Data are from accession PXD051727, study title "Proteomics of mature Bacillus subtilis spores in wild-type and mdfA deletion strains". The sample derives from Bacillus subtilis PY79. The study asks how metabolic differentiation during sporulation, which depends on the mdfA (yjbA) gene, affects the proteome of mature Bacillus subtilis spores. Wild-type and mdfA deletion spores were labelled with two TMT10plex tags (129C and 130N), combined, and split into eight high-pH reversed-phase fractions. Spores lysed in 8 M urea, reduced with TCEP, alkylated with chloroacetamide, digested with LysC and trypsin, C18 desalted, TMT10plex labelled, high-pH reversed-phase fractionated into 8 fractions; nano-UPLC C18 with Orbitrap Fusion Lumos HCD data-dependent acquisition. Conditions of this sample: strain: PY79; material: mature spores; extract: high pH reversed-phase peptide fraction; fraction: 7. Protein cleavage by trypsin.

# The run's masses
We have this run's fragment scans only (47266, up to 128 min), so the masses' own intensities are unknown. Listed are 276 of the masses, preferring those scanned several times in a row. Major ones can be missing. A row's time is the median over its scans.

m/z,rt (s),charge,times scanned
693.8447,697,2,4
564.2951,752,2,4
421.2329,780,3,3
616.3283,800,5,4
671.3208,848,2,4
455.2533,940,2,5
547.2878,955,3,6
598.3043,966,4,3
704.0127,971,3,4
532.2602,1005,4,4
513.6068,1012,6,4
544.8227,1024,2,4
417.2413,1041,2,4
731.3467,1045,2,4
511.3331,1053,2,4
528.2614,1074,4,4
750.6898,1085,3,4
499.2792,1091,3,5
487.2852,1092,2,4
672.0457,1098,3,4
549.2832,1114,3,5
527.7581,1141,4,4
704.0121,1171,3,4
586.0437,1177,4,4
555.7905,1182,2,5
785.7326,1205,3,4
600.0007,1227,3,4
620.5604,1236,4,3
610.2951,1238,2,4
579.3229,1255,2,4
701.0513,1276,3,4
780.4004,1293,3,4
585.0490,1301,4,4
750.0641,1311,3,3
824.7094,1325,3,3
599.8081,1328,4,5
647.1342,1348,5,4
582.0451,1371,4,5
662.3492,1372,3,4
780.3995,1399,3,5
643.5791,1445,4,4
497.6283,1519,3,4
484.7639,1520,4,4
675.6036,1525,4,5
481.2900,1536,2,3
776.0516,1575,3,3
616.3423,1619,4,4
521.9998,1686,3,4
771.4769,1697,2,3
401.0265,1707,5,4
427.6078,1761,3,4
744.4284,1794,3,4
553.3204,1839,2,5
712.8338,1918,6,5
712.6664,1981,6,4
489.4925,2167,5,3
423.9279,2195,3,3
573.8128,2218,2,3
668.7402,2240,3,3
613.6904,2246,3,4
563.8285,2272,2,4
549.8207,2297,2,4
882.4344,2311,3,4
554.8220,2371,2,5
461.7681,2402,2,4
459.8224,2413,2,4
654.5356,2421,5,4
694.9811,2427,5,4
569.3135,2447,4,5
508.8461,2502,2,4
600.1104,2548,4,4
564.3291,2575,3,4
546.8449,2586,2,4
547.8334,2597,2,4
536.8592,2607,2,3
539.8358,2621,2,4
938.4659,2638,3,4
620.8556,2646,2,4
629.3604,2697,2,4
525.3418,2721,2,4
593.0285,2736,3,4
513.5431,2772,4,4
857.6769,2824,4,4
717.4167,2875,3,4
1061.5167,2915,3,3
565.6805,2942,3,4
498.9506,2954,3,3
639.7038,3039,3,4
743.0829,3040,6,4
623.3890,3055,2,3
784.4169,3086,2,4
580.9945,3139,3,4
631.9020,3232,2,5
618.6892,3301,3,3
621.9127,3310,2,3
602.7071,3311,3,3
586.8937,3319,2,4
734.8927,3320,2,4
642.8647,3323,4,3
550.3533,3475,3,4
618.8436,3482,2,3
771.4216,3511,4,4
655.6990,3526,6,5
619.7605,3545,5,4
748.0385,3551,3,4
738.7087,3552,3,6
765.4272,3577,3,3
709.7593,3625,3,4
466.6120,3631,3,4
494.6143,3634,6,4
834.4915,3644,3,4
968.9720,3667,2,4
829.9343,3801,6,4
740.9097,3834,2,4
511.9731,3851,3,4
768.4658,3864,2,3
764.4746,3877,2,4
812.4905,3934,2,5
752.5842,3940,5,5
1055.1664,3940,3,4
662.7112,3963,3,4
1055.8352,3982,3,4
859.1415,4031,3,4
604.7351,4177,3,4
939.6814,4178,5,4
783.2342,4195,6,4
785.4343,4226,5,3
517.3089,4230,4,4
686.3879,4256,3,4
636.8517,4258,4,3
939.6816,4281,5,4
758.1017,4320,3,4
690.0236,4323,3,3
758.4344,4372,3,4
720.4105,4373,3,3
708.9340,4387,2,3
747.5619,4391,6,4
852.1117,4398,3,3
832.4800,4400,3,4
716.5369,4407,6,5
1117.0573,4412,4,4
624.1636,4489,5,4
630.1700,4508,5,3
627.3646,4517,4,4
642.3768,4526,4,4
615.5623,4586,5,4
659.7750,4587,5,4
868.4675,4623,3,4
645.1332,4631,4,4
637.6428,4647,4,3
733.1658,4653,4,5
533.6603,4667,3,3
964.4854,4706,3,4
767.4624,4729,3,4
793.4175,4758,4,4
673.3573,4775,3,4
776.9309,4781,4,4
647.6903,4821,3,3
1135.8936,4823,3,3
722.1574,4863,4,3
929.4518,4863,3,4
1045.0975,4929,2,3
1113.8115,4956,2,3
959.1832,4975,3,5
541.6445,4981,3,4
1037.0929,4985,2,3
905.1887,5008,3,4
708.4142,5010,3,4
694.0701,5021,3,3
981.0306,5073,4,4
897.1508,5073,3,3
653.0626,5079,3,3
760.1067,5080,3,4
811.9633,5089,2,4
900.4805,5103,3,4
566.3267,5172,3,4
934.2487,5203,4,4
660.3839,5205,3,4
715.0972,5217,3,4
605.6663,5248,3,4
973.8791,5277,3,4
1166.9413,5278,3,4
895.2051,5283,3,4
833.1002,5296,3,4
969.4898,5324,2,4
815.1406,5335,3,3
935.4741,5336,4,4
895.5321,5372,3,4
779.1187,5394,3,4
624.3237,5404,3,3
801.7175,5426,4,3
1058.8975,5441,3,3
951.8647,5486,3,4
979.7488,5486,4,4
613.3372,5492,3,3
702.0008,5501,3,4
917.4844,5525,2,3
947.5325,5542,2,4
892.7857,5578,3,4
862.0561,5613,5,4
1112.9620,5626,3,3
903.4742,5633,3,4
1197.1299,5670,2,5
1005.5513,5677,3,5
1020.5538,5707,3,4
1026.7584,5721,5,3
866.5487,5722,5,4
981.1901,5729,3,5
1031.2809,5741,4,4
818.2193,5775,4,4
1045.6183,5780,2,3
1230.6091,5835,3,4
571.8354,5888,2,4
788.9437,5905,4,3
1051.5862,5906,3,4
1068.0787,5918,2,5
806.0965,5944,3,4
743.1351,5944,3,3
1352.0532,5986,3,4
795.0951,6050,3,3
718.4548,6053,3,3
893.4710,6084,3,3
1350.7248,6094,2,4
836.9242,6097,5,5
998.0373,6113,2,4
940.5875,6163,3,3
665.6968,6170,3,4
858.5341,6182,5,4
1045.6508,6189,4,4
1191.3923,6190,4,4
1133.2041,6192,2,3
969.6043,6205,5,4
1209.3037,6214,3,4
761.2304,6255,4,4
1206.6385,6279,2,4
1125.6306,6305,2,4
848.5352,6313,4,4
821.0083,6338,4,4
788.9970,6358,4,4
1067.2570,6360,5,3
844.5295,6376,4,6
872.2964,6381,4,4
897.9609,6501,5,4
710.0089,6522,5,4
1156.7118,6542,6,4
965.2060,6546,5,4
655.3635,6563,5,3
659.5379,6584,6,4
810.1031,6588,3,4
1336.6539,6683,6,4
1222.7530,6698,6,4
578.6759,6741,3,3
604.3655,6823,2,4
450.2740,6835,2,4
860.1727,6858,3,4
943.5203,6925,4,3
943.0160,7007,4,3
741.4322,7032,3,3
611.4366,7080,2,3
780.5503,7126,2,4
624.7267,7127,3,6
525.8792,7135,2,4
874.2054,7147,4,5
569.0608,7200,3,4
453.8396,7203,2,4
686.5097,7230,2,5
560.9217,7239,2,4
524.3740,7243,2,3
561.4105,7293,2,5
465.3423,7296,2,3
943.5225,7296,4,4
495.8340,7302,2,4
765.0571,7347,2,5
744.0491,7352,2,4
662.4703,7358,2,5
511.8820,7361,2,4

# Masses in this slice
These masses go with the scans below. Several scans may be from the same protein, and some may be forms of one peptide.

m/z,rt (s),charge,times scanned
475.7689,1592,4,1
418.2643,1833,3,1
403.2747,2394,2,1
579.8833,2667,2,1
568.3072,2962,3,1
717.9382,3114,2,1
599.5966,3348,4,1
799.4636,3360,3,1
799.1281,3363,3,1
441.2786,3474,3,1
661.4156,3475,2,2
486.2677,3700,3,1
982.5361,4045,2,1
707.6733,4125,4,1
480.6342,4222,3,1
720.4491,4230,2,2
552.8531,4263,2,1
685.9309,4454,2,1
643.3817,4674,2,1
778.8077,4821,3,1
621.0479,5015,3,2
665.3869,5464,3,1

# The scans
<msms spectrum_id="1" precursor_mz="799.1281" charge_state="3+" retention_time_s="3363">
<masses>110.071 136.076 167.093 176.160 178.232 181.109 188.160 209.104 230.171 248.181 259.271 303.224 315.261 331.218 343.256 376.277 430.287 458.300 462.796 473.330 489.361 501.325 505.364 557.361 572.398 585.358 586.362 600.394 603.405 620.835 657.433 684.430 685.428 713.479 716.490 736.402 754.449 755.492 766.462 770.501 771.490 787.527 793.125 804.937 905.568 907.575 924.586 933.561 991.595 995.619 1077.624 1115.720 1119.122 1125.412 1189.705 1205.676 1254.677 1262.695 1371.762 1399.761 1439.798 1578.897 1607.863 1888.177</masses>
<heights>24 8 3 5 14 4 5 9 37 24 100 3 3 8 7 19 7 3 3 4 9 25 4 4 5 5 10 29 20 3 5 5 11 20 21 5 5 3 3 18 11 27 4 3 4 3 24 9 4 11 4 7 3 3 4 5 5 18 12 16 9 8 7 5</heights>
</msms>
Fragment ions:
376.277: y1 +K[TMT6plex]
489.361: y2 +L
603.405: y3 +N
716.490: y4 +L
787.527: y5 +A
924.586: y6 +H
462.796: y6(2+)
995.619: y7 +A
1189.705: y9 +GH
331.218: b1 +[TMT6plex]-T
430.287: b2 +V
501.325: b3 +A
600.394: b4 +V
713.479: b5 +I
770.501: b6 +G
933.561: b7 +Y
1077.624: b9 +GS
1205.676: b10 +Q
1262.695: b11 +G
1399.761: b12 +H
1607.863: b14 +AH
303.224: a1
473.330: a3
572.398: a4
905.568: a7
1371.762: a12
793.125: prec-NH3(3+)
181.109: int HA-CO
209.104: int HA
110.071: Imm-H
136.076: Imm-Y
230.171: intact tag
Candidate: [TMT6plex]-TVAVIGYGSQGHAHALNLK[TMT6plex] as its M+1 isotope
Estimated confidence: 99%

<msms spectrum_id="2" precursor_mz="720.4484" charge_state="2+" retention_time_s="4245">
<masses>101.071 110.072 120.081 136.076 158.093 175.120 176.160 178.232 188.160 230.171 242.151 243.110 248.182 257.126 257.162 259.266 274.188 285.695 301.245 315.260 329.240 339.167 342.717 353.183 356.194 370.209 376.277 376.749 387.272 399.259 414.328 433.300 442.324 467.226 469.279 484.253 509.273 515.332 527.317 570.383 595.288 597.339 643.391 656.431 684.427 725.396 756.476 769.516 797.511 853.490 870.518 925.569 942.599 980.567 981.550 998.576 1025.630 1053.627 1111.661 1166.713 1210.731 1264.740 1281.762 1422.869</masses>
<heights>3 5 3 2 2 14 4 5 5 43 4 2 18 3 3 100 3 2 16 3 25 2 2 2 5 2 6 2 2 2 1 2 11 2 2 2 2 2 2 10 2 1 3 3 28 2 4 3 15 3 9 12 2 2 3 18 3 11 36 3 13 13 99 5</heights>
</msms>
Fragment ions:
175.120: y1 +R
274.188: y2 +V
387.272: y3 +I
515.332: y4 +Q
643.391: y5 +Q
756.476: y6 +I
870.518: y7 +N
998.576: y8 +Q
1111.661: y9 +I
329.240: b1 +[TMT6plex]-V
442.324: b2 +I
570.383: b3 +Q
684.427: b4 +N
797.511: b5 +I
925.569: b6 +Q
1053.627: b7 +Q
1166.713: b8 +I
158.093: y1-NH3
257.162: y2-NH3
853.490: y7-NH3
981.550: y8-NH3
301.245: a1
414.328: a2
656.431: a4
769.516: a5
1025.630: a7
356.194: int IQN
370.209: int IQQ
469.279: int IQNI
484.253: int QNIQ
101.071: Imm-Q
230.171: intact tag
Candidate: [TMT6plex]-VIQNIQQIVR
Estimated confidence: 99%

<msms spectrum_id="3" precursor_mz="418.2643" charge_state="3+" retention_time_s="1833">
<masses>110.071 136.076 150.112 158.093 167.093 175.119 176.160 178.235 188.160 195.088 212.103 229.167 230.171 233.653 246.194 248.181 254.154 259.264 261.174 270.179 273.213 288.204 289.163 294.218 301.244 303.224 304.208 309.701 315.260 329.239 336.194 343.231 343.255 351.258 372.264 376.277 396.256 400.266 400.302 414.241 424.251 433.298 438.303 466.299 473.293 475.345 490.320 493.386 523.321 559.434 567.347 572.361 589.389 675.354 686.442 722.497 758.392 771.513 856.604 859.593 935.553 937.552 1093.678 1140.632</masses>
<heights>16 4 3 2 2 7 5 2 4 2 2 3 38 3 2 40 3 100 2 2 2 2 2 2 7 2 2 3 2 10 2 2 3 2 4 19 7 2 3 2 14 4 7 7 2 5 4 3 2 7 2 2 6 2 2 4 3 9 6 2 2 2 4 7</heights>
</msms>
Fragment ions:
376.277: y1 +K[TMT6plex]
475.345: y2 +V
589.389: y3 +N
686.442: y4 +P
329.239: b1 +[TMT6plex]-V
466.299: b2 +H
233.653: b2(2+)
567.347: b3 +T
572.361: y3-NH3
301.244: a1
438.303: a2
110.071: Imm-H
230.171: intact tag
Candidate: [TMT6plex]-VHTPNVK[TMT6plex]
Estimated confidence: 99%

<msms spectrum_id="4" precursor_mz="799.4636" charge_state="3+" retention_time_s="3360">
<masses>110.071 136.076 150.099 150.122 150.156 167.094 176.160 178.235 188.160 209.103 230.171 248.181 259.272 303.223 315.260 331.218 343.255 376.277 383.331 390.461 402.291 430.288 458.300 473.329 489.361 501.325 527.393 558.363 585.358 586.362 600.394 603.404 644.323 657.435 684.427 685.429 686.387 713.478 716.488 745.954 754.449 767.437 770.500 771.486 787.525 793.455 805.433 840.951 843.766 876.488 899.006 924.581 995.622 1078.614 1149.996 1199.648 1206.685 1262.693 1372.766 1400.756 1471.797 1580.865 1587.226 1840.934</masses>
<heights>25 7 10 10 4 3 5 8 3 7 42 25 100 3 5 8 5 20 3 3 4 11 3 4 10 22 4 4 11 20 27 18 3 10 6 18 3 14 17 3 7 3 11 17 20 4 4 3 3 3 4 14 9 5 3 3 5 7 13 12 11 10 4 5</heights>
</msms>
Fragment ions:
376.277: y1 +K[TMT6plex]
489.361: y2 +L
603.404: y3 +N
716.488: y4 +L
787.525: y5 +A
924.581: y6 +H
995.622: y7 +A
331.218: b1 +[TMT6plex]-T
430.288: b2 +V
501.325: b3 +A
600.394: b4 +V
713.478: b5 +I
770.500: b6 +G
1262.693: b11
303.223: a1
402.291: a2
473.329: a3
110.071: Imm-H
136.076: Imm-Y
230.171: intact tag
Candidate: [TMT6plex]-TVAVIGYGSQGHAHALNLK[TMT6plex] as its M+2 isotope
Estimated confidence: 99%

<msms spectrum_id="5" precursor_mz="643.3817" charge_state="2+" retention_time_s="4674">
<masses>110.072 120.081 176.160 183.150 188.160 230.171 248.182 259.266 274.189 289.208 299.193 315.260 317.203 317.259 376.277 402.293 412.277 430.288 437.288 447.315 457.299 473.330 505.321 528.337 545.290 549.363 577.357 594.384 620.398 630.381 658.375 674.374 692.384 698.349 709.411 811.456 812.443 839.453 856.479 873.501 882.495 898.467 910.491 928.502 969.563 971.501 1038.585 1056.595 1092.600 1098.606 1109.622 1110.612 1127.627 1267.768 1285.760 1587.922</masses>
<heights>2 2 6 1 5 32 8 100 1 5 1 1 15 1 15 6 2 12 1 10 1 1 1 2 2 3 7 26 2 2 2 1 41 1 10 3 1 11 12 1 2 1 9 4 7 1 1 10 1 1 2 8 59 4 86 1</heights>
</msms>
Fragment ions:
376.277: y1 +K[TMT6plex]
447.315: y2 +A
594.384: y3 +F
709.411: y4 +D
856.479: y5 +F
969.563: y6 +L
317.203: b1 +[TMT6plex]-S
430.288: b2 +L
577.357: b3 +F
692.384: b4 +D
839.453: b5 +F
910.491: b6 +A
412.277: b2-H2O
674.374: b4-H2O
289.208: a1
402.293: a2
549.363: a3
811.456: a5
882.495: a6
1285.760: prec
120.081: Imm-F
230.171: intact tag
Candidate: [TMT6plex]-SLFDFAK[TMT6plex]
Estimated confidence: 99%

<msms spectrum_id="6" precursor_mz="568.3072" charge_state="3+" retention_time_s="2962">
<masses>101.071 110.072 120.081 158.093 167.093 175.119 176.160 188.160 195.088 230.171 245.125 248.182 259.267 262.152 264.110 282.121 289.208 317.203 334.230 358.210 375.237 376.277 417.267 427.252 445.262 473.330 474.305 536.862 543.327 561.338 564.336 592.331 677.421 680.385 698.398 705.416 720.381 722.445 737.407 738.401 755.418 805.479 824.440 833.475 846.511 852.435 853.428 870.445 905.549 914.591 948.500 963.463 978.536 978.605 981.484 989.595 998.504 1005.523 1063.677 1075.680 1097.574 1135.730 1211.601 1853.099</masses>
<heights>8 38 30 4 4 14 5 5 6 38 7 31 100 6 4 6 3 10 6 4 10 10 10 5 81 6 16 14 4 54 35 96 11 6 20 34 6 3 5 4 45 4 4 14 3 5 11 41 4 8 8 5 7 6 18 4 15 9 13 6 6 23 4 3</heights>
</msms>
Fragment ions:
175.119: y1 +R
262.152: y2 +S
375.237: y3 +L
474.305: y4 +V
561.338: y5 +S
698.398: y6 +H
755.418: y7 +G
870.445: y8 +N[Deamidated]
998.504: y9 +Q
317.203: b1 +[TMT6plex]-S
445.262: b2 +Q
592.331: b3 +F
705.416: b4 +L
833.475: b5 +Q
948.500: b6 +N[Deamidated]
1005.523: b7 +G
158.093: y1-NH3
245.125: y2-NH3
358.210: y3-NH3
543.327: y5-H2O
680.385: y6-H2O
737.407: y7-H2O
852.435: y8-H2O
981.484: y9-NH3
427.252: b2-H2O
1211.601: b9-H2O
289.208: a1
417.267: a2
564.336: a3
677.421: a4
805.479: a5
167.093: int GH-CO
195.088: int GH
264.110: int GHS-H2O
282.121: int GHS
101.071: Imm-Q
110.072: Imm-H
120.081: Imm-F
230.171: intact tag
Candidate: [TMT6plex]-SQFLQN[Deamidated]GHSVLSR
Estimated confidence: 99%

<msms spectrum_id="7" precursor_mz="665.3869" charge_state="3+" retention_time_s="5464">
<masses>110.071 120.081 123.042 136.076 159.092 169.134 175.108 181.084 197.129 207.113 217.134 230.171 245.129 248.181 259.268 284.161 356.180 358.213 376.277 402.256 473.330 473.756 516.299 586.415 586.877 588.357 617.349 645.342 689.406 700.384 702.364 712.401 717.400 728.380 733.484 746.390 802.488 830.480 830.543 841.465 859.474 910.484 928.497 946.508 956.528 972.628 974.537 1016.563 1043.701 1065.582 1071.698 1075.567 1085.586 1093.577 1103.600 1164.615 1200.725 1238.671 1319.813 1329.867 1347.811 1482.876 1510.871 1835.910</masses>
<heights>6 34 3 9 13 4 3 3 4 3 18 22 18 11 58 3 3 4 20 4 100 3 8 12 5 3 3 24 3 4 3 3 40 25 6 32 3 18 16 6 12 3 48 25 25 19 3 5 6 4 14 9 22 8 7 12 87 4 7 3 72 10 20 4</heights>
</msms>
Fragment ions:
376.277: y1 +K[TMT6plex]
473.330: y2 +P
586.415: y3 +L
733.484: y4 +F
830.543: y5 +P
402.256: b2 +[TMT6plex]-TA
516.299: b3 +N
645.342: b4 +E
746.390: b5 +T
859.474: b6 +L
946.508: b7 +S
1093.577: b8 +F
1164.615: b9 +A
728.380: b5-H2O
841.465: b6-H2O
928.497: b7-H2O
1075.567: b8-H2O
617.349: a4
1065.582: a8
217.134: int PF-CO
245.129: int PF
358.213: int PFL
120.081: Imm-F
230.171: intact tag
Candidate: [TMT6plex]-TANETLSFAPFLPK[TMT6plex]
Estimated confidence: 90%

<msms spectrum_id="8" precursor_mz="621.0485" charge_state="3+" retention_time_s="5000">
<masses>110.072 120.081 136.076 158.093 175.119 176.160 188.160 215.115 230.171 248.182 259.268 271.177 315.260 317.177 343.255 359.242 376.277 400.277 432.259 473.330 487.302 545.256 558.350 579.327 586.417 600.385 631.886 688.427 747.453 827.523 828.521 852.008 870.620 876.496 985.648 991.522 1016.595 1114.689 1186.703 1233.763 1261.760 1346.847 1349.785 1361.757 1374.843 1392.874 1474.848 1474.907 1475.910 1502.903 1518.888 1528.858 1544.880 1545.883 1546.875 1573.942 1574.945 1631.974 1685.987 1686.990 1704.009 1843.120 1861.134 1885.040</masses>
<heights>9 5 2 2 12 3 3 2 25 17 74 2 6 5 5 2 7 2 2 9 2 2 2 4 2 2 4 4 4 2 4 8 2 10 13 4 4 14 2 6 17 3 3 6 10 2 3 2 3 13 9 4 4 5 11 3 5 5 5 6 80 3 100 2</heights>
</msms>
Fragment ions:
175.119: y1 +R
359.242: y3 +AI
487.302: y4 +Q
600.385: y5 +L
747.453: y6 +F
876.496: y7 +E
991.522: y8 +D
1518.888: y11 +GLK[TMT6plex]
343.255: b1 +[TMT6plex]-I
400.277: b2 +G
870.620: b4 +LK[TMT6plex]
985.648: b5 +D
1114.689: b6 +E
1261.760: b7 +F
1374.843: b8 +L
1502.903: b9 +Q
1573.942: b10 +A
158.093: y1-NH3
271.177: y2-NH3
315.260: a1
1233.763: a7
1346.847: a8
1474.907: a9
1861.134: prec
120.081: Imm-F
230.171: intact tag
1475.910: a9 iso1
1574.945: b10 iso1
Candidate: [TMT6plex]-IGLK[TMT6plex]DEFLQAIR
Estimated confidence: 99%

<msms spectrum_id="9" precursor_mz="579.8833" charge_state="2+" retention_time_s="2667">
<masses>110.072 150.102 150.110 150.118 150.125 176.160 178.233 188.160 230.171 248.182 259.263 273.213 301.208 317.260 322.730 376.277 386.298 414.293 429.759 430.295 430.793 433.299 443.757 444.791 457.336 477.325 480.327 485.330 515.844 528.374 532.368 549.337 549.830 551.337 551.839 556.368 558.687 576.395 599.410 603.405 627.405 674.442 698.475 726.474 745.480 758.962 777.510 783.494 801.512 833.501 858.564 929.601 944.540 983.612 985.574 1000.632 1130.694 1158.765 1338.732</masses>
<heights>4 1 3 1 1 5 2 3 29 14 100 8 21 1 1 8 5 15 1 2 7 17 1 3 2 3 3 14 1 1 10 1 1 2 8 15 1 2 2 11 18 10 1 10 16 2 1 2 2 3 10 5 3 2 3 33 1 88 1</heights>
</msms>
Fragment ions:
376.277: y1 +K[TMT6plex]
433.299: y2 +G
532.368: y3 +V
603.405: y4 +A
674.442: y5 +A
745.480: y6 +A
858.564: y7 +I
301.208: b1 +[TMT6plex]-A
414.293: b2 +I
485.330: b3 +A
556.368: b4 +A
627.405: b5 +A
726.474: b6 +V
783.494: b7 +G
273.213: a1
386.298: a2
457.336: a3
528.374: a4
599.410: a5
698.475: a6
1158.765: prec
230.171: intact tag
Candidate: [TMT6plex]-AIAAAVGK[TMT6plex]
Estimated confidence: 99%

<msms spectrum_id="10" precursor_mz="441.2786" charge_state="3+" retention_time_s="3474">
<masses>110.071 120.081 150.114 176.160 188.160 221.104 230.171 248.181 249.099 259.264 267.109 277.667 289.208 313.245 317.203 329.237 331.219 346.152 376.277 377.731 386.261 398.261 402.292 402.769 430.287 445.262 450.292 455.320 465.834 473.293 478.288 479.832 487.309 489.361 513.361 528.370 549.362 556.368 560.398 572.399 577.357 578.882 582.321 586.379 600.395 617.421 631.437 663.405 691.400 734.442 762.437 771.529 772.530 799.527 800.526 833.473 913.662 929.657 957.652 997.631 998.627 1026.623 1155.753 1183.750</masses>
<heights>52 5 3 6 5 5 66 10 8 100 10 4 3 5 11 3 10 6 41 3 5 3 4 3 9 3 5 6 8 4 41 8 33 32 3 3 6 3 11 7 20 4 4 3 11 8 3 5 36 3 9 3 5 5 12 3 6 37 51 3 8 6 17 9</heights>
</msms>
Fragment ions:
376.277: y1 +K[TMT6plex]
489.361: y2 +L
560.398: y3 +A
631.437: y4 +A
331.219: b1 +[TMT6plex]-T
478.288: b2 +F
577.357: b3 +V
691.400: b4 +N
762.437: b5 +A
833.473: b6 +A
450.292: a2
549.362: a3
663.405: a4
734.442: a5
120.081: Imm-F
230.171: intact tag
Candidate: [TMT6plex]-TFVNAALK[TMT6plex]
Estimated confidence: 99%

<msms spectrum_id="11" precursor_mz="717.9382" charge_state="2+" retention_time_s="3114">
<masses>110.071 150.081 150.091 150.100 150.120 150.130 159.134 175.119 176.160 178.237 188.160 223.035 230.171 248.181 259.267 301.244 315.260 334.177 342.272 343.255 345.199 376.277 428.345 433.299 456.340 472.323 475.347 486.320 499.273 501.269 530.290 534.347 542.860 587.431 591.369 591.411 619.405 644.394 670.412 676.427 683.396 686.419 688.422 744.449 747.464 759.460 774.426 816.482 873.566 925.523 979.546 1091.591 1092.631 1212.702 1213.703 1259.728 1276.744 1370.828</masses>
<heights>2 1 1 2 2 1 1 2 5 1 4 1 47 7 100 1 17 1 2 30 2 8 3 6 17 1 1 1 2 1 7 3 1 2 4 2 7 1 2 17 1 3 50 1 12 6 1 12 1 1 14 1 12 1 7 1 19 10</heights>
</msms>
Fragment ions:
376.277: y1 +K[TMT6plex]
433.299: y2 +G
534.347: y3 +T
591.369: y4 +G
688.422: y5 +P
759.460: y6 +A
816.482: y7 +G
979.546: y8 +Y
1092.631: y9 +I
343.255: b1 +[TMT6plex]-I
456.340: b2 +I
619.405: b3 +Y
676.427: b4 +G
747.464: b5 +A
670.412: y5-H2O
315.260: a1
428.345: a2
591.411: a3
334.177: int IYG
230.171: intact tag
Candidate: [TMT6plex]-IIYGAPGTGK[TMT6plex]
Estimated confidence: 99%

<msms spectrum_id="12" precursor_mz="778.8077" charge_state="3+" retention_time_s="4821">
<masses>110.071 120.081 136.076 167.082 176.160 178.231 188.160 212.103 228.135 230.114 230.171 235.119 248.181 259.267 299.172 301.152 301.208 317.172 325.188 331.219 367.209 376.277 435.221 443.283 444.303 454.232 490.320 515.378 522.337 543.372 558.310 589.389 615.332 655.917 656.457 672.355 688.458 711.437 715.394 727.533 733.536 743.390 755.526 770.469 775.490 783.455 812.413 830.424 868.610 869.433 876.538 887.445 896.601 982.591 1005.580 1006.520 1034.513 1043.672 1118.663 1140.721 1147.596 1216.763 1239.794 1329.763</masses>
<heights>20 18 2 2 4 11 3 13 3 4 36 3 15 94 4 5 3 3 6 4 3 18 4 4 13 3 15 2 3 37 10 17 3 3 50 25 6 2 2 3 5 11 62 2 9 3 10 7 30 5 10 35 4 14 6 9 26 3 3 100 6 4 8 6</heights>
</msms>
Fragment ions:
376.277: y1 +K[TMT6plex]
490.320: y2 +N
589.389: y3 +V
688.458: y4 +V
775.490: y5 +S
876.538: y6 +T
1005.580: y7 +E
1118.663: y8 +L
1329.763: y10 +PN
331.219: b1 +[TMT6plex]-T
444.303: b2 +L
543.372: b3 +V
656.457: b4 +I
755.526: b5 +V
868.610: b6 +I
1216.763: b9 +HPN
515.378: a3
727.533: a5
325.188: int PNL
454.232: int PNLE
110.071: Imm-H
230.171: intact tag
Candidate: [TMT6plex]-TLVIVIHPNLETSVVNK[TMT6plex]
Estimated confidence: 99%

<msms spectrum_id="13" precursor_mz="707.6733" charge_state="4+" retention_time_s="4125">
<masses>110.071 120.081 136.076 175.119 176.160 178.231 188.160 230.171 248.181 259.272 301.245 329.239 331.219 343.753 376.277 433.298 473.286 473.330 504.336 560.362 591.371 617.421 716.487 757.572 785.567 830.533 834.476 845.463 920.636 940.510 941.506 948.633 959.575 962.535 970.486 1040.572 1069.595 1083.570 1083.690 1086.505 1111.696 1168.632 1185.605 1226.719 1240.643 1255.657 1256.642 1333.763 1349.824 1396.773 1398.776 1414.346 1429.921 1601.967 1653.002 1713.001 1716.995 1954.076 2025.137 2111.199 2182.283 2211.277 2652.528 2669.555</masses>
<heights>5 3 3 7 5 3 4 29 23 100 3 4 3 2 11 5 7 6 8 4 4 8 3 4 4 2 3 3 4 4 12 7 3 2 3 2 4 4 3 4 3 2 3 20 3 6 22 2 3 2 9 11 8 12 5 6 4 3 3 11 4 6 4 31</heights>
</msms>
Fragment ions:
376.277: y1 +K[TMT6plex]
433.298: y2 +G
504.336: y3 +A
617.421: y4 +L
716.487: y5 +V
830.533: y6 +N
959.575: y7 +E
1429.921: y9 +IK[TMT6plex]
1601.967: y11 +GD
1716.995: y12 +N[Deamidated]
329.239: b1 +[TMT6plex]-V
343.753: b2(2+) +K[TMT6plex]
785.567: b3 +V
948.633: b4 +Y
1111.696: b5 +Y
1226.719: b6 +N[Deamidated]
1398.776: b8 +GD
2211.277: b13
301.245: a1
757.572: a3
920.636: a4
1414.346: prec(2+)
136.076: Imm-Y
230.171: intact tag
Candidate: [TMT6plex]-VK[TMT6plex]VYYN[Deamidated]GDIK[TMT6plex]ENVLAGK[TMT6plex]
Estimated confidence: 99%

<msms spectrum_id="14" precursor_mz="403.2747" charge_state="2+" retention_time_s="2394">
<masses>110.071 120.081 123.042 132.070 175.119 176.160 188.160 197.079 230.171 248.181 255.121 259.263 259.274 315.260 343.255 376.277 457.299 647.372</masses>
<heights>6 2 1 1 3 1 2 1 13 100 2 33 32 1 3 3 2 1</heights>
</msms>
Fragment ions: nothing assigned
Candidate: unidentified

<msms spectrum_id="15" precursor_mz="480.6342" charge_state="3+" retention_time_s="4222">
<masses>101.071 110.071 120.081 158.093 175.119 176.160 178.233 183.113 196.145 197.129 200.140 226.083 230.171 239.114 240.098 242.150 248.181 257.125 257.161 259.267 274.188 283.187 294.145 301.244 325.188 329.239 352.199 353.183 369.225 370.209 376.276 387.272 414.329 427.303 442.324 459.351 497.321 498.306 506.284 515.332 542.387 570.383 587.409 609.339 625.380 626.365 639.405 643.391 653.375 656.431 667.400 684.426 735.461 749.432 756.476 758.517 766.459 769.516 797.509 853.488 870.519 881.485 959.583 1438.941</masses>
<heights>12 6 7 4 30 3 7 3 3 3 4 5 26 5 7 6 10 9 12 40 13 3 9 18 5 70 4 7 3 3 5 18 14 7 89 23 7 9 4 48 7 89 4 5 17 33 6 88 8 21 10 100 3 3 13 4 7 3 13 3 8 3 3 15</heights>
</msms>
Same neutral mass as scan 2, at another charge and at about the same time. Recurring here: that scan's b5, y1, y2, y3, y4, y5, y6 and y7.
Fragment ions:
175.119: y1 +R
274.188: y2 +V
387.272: y3 +I
515.332: y4 +Q
643.391: y5 +Q
756.476: y6 +I
870.519: y7 +N
329.239: b1 +[TMT6plex]-V
442.324: b2 +I
570.383: b3 +Q
684.426: b4 +N
797.509: b5 +I
158.093: y1-NH3
257.161: y2-NH3
497.321: y4-H2O
498.306: y4-NH3
626.365: y5-NH3
853.488: y7-NH3
667.400: b4-NH3
301.244: a1
414.329: a2
542.387: a3
656.431: a4
769.516: a5
242.150: int IQ
257.125: int QQ
370.209: int IQQ
101.071: Imm-Q
230.171: intact tag
Candidate: [TMT6plex]-VIQNIQQIVR
Estimated confidence: 99%

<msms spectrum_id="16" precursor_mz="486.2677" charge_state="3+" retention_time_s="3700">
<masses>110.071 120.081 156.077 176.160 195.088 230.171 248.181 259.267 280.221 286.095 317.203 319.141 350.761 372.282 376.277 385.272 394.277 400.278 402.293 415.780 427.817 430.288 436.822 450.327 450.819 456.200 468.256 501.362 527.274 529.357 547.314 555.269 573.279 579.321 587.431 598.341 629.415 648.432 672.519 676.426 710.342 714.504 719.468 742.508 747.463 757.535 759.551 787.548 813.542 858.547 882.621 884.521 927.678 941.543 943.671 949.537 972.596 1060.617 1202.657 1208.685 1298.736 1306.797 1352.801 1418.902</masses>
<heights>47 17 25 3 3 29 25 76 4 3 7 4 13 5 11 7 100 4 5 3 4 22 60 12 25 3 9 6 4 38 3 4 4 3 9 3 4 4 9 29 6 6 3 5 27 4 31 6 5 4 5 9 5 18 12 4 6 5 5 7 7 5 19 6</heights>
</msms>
Fragment ions:
156.077: y1 +H
573.279: y5
710.342: y6 +H
317.203: b1 +[TMT6plex]-S
430.288: b2 +L
529.357: b3 +V
676.426: b4 +F
747.463: b5 +A
884.521: b6 +H
941.543: b7 +G
1202.657: b9 +FN
402.293: a2
501.362: a3
648.432: a4
719.468: a5
319.141: int GFN
456.200: int HGFN
110.071: Imm-H
120.081: Imm-F
230.171: intact tag
Candidate: [TMT6plex]-SLVFAHGFNVH
Estimated confidence: 99%

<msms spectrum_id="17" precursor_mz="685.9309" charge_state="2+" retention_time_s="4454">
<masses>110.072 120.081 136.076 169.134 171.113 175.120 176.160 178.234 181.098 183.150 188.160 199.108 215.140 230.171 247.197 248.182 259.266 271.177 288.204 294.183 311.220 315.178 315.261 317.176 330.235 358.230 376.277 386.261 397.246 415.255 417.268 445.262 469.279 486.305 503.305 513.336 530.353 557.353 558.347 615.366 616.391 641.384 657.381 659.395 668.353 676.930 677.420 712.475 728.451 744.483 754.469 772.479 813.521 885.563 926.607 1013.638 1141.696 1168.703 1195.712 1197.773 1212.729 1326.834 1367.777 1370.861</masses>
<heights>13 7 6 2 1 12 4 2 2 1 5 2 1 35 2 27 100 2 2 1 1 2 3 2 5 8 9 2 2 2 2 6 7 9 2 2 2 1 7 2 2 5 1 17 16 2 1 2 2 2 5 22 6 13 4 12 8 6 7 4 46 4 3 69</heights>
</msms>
Fragment ions:
175.120: y1 +R
288.204: y2 +L
486.305: y4 +PT
712.475: y6 +LI
813.521: y7 +T
926.607: y8 +L
1013.638: y9 +S
358.230: b1 +[TMT6plex]-Q
445.262: b2 +S
558.347: b3 +L
659.395: b4 +T
772.479: b5 +L
885.563: b6 +I
271.177: y2-NH3
469.279: y4-NH3
641.384: b4-H2O
754.469: b5-H2O
330.235: a1
417.268: a2
530.353: a3
744.483: a5
676.930: prec-H2O(2+)
677.420: prec-NH3(2+)
1370.861: prec
415.255: int SLTL
230.171: intact tag
Candidate: [TMT6plex]-QSLTLIPTLR
Estimated confidence: 99%

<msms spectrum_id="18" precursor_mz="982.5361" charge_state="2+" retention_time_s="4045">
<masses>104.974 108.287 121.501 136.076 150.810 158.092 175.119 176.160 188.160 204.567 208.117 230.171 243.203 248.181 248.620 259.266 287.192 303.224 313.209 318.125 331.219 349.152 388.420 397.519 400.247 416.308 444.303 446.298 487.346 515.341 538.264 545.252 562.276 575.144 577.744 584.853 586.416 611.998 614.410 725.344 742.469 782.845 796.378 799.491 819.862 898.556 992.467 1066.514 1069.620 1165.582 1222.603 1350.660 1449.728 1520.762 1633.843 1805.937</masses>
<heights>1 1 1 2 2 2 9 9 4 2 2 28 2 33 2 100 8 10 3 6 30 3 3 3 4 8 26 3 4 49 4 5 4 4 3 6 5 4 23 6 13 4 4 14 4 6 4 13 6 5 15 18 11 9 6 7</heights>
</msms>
Fragment ions:
175.119: y1 +R
562.276: y4 +NLC[Carbamidomethyl]
725.344: y5 +Y
796.378: y6 +A
1066.514: y9 +GNV
1165.582: y10 +V
1222.603: y11 +G
1350.660: y12 +Q
1449.728: y13 +V
1520.762: y14 +A
1633.843: y15 +I
331.219: b1 +[TMT6plex]-T
444.303: b2 +I
515.341: b3 +A
614.410: b4 +V
742.469: b5 +Q
799.491: b6 +G
898.556: b7 +V
1069.620: b9 +GN
158.092: y1-NH3
318.125: y2-NH3
545.252: y4-NH3
992.467: y8-NH3
303.224: a1
416.308: a2
487.346: a3
586.416: a4
349.152: int AYN
136.076: Imm-Y
230.171: intact tag
Candidate: [TMT6plex]-TIAVQGVGNVAYNLC[Carbamidomethyl]R
Estimated confidence: 99%

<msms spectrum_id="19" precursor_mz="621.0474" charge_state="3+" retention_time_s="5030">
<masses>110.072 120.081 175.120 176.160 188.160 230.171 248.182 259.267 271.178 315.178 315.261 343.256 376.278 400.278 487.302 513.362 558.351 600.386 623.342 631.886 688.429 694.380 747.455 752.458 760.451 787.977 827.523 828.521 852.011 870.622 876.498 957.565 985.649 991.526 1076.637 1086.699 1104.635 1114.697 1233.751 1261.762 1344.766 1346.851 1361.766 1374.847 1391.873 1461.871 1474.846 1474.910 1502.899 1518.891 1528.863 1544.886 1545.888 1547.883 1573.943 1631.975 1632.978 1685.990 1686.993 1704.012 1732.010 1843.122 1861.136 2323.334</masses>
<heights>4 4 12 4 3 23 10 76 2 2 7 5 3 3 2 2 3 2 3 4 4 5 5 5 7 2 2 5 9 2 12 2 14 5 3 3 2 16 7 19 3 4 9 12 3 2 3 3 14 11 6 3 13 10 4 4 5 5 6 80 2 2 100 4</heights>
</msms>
Same precursor as scan 8. Recurring here: that scan's b10, y1, y4, y5, y6, y7, y8 and y11.
Fragment ions:
175.120: y1 +R
487.302: y4 +QAI
600.386: y5 +L
747.455: y6 +F
876.498: y7 +E
991.526: y8 +D
1461.871: y10 +LK[TMT6plex]
1518.891: y11 +G
343.256: b1 +[TMT6plex]-I
400.278: b2 +G
513.362: b3 +L
870.622: b4 +K[TMT6plex]
985.649: b5 +D
1114.697: b6 +E
1261.762: b7 +F
1374.847: b8 +L
1502.899: b9 +Q
1573.943: b10 +A
271.178: y2-NH3
315.261: a1
1086.699: a6
1346.851: a8
1474.910: a9
1861.136: prec
120.081: Imm-F
230.171: intact tag
Candidate: [TMT6plex]-IGLK[TMT6plex]DEFLQAIR
Estimated confidence: 99%

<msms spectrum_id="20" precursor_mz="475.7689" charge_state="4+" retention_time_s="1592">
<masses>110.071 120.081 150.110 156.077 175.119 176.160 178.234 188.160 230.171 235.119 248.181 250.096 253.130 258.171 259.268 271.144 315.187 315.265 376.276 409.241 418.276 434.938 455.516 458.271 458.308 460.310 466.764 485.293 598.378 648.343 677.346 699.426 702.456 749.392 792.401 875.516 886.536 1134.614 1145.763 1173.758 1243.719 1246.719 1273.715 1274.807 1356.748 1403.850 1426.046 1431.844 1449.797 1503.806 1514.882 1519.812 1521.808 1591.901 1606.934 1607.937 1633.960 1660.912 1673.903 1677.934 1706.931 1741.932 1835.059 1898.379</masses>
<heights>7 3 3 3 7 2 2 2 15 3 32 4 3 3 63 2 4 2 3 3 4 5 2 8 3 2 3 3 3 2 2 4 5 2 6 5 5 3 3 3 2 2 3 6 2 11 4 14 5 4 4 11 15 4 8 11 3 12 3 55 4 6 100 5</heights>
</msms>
Fragment ions:
175.119: y1 +R
702.456: b2 +[TMT6plex]-K[TMT6plex]D
1173.758: b4 +K[TMT6plex]N
434.938: b5(3+) +E
1431.844: b6 +E
1134.614: y7-CH4SO
1514.882: b7-CH4SO
1145.763: a4
1403.850: a6
120.081: Imm-F
230.171: intact tag
Candidate: [TMT6plex]-K[TMT6plex]DK[TMT6plex]NEEM[Oxidation]FR
Estimated confidence: 90%

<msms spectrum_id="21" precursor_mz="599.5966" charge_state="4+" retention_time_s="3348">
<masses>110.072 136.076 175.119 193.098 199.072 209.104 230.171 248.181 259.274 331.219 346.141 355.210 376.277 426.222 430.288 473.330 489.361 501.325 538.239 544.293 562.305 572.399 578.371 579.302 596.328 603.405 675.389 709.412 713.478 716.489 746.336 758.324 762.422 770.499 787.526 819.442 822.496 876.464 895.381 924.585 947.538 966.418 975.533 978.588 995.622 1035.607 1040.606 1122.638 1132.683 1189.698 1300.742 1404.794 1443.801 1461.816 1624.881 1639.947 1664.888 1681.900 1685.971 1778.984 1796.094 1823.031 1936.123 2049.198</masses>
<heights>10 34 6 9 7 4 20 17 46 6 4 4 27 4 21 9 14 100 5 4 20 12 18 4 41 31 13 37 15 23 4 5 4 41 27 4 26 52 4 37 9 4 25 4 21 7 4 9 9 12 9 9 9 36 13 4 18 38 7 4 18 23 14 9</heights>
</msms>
Fragment ions:
376.277: y1 +K[TMT6plex]
489.361: y2 +L
603.405: y3 +N
716.489: y4 +L
787.526: y5 +A
924.585: y6 +H
995.622: y7 +A
1132.683: y8 +H
1189.698: y9 +G
1404.794: y11 +SQ
1461.816: y12 +G
1624.881: y13 +Y
1681.900: y14 +G
947.538: y16(2+) +VI
331.219: b1 +[TMT6plex]-T
430.288: b2 +V
501.325: b3 +A
713.478: b5 +VI
770.499: b6 +G
978.588: y7-NH3
1300.742: y10-NH3
1443.801: y12-H2O
1664.888: y14-NH3
473.330: a3
209.104: int HA
110.072: Imm-H
136.076: Imm-Y
230.171: intact tag
Candidate: [TMT6plex]-TVAVIGYGSQGHAHALNLK[TMT6plex] as its M+1 isotope
Estimated confidence: 99%

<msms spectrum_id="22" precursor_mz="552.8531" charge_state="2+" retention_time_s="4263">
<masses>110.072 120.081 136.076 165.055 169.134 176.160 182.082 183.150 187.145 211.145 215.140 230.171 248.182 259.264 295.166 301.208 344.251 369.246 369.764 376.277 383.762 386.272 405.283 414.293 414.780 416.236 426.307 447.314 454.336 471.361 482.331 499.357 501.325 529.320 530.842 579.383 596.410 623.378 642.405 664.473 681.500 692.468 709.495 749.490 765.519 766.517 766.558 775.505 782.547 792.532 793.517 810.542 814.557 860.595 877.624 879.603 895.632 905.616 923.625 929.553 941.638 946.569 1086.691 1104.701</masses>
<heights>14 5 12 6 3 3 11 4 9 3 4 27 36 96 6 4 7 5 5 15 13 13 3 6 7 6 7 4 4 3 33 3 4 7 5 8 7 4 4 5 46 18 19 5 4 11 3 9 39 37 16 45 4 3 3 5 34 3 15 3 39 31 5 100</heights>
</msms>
Fragment ions:
182.082: y1 +Y
295.166: y2 +L
386.272: b1 +[TMT6plex]-R
499.357: b2 +L
596.410: b3 +P
709.495: b4 +L
810.542: b5 +T
923.625: b6 +L
482.331: b2-NH3
579.383: b3-NH3
692.468: b4-NH3
792.532: b5-H2O
793.517: b5-NH3
905.616: b6-H2O
471.361: a2
681.500: a4
782.547: a5
895.632: a6
1104.701: prec
136.076: Imm-Y
230.171: intact tag
Candidate: [TMT6plex]-RLPLTLY
Estimated confidence: 99%

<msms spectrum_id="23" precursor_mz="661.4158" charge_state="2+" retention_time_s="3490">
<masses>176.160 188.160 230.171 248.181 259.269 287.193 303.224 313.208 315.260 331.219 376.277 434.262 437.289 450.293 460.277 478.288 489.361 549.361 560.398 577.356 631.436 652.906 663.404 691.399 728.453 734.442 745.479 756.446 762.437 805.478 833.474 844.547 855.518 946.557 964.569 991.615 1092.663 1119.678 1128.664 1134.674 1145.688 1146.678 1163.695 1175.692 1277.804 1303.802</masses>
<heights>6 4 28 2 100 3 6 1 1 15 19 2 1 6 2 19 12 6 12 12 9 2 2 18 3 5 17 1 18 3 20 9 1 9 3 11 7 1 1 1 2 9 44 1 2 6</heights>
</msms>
The same neutral mass as scan 10, in a different charge state and at about the same time. Shared peaks include that scan's b3, b4, b5, b6, y1, y2, y3 and y4.
Fragment ions:
376.277: y1 +K[TMT6plex]
489.361: y2 +L
560.398: y3 +A
631.436: y4 +A
745.479: y5 +N
844.547: y6 +V
991.615: y7 +F
331.219: b1 +[TMT6plex]-T
478.288: b2 +F
577.356: b3 +V
691.399: b4 +N
762.437: b5 +A
833.474: b6 +A
946.557: b7 +L
728.453: y5-NH3
460.277: b2-H2O
303.224: a1
450.293: a2
549.361: a3
663.404: a4
734.442: a5
805.478: a6
652.906: prec-NH3(2+)
230.171: intact tag
Candidate: [TMT6plex]-TFVNAALK[TMT6plex]
Estimated confidence: 99%

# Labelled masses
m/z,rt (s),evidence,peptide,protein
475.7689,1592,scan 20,[TMT6plex]-K[TMT6plex]DK[TMT6plex]NEEM[Oxidation]FR,yqiT
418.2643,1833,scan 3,[TMT6plex]-VHTPNVK[TMT6plex],proS
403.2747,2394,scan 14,no label,-
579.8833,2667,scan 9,[TMT6plex]-AIAAAVGK[TMT6plex],yjjA
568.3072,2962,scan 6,[TMT6plex]-SQFLQN[Deamidated]GHSVLSR,yqiT
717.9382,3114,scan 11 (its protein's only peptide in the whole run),[TMT6plex]-IIYGAPGTGK[TMT6plex],ydiS (rests on one peptide)
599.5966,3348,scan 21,[TMT6plex]-TVAVIGYGSQGHAHALNLK[TMT6plex] as its M+1 isotope,ilvC
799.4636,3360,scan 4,[TMT6plex]-TVAVIGYGSQGHAHALNLK[TMT6plex] as its M+2 isotope,ilvC
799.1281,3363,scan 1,[TMT6plex]-TVAVIGYGSQGHAHALNLK[TMT6plex] as its M+1 isotope,ilvC
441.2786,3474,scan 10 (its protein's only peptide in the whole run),[TMT6plex]-TFVNAALK[TMT6plex],speH (rests on one peptide)
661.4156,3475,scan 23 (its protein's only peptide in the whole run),[TMT6plex]-TFVNAALK[TMT6plex],speH (rests on one peptide)
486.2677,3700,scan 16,[TMT6plex]-SLVFAHGFNVH,ilvC
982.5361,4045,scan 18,[TMT6plex]-TIAVQGVGNVAYNLC[Carbamidomethyl]R,yqiT
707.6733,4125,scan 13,[TMT6plex]-VK[TMT6plex]VYYN[Deamidated]GDIK[TMT6plex]ENVLAGK[TMT6plex],ilvC
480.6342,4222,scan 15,[TMT6plex]-VIQNIQQIVR,proS
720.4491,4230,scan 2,[TMT6plex]-VIQNIQQIVR,proS
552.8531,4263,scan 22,[TMT6plex]-RLPLTLY,proS
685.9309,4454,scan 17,[TMT6plex]-QSLTLIPTLR,proS
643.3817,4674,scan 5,[TMT6plex]-SLFDFAK[TMT6plex],yjjA
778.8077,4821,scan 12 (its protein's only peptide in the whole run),[TMT6plex]-TLVIVIHPNLETSVVNK[TMT6plex],yrkL (rests on one peptide)
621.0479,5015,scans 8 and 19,[TMT6plex]-IGLK[TMT6plex]DEFLQAIR,yjjA
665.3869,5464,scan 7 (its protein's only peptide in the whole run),[TMT6plex]-TANETLSFAPFLPK[TMT6plex],mdxK (rests on one peptide)

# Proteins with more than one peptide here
- Scans 1, 4, 13, 16 and 21: 3 peptides of Ketol-acid reductoisomerase (NADP(+)) (ilvC, P37253). These scans cover residues 2-37 and 102-112 of its 342 residues.
- Scans 2, 3, 15, 17 and 22: 4 peptides of Proline--tRNA ligase (proS, O31755). These scans cover residues 3-12, 49-58, 127-133 and 255-261 of its 564 residues.
- Scans 5, 8, 9 and 19: 3 peptides of Uncharacterized protein YjjA (yjjA, O34394). These scans cover residues 81-92, 204-210 and 226-233 of its 270 residues.
- Scans 6, 18 and 20: 3 peptides of Leucine dehydrogenase (yqiT, P54531). These scans cover residues 89-97, 175-190 and 351-363 of its 364 residues.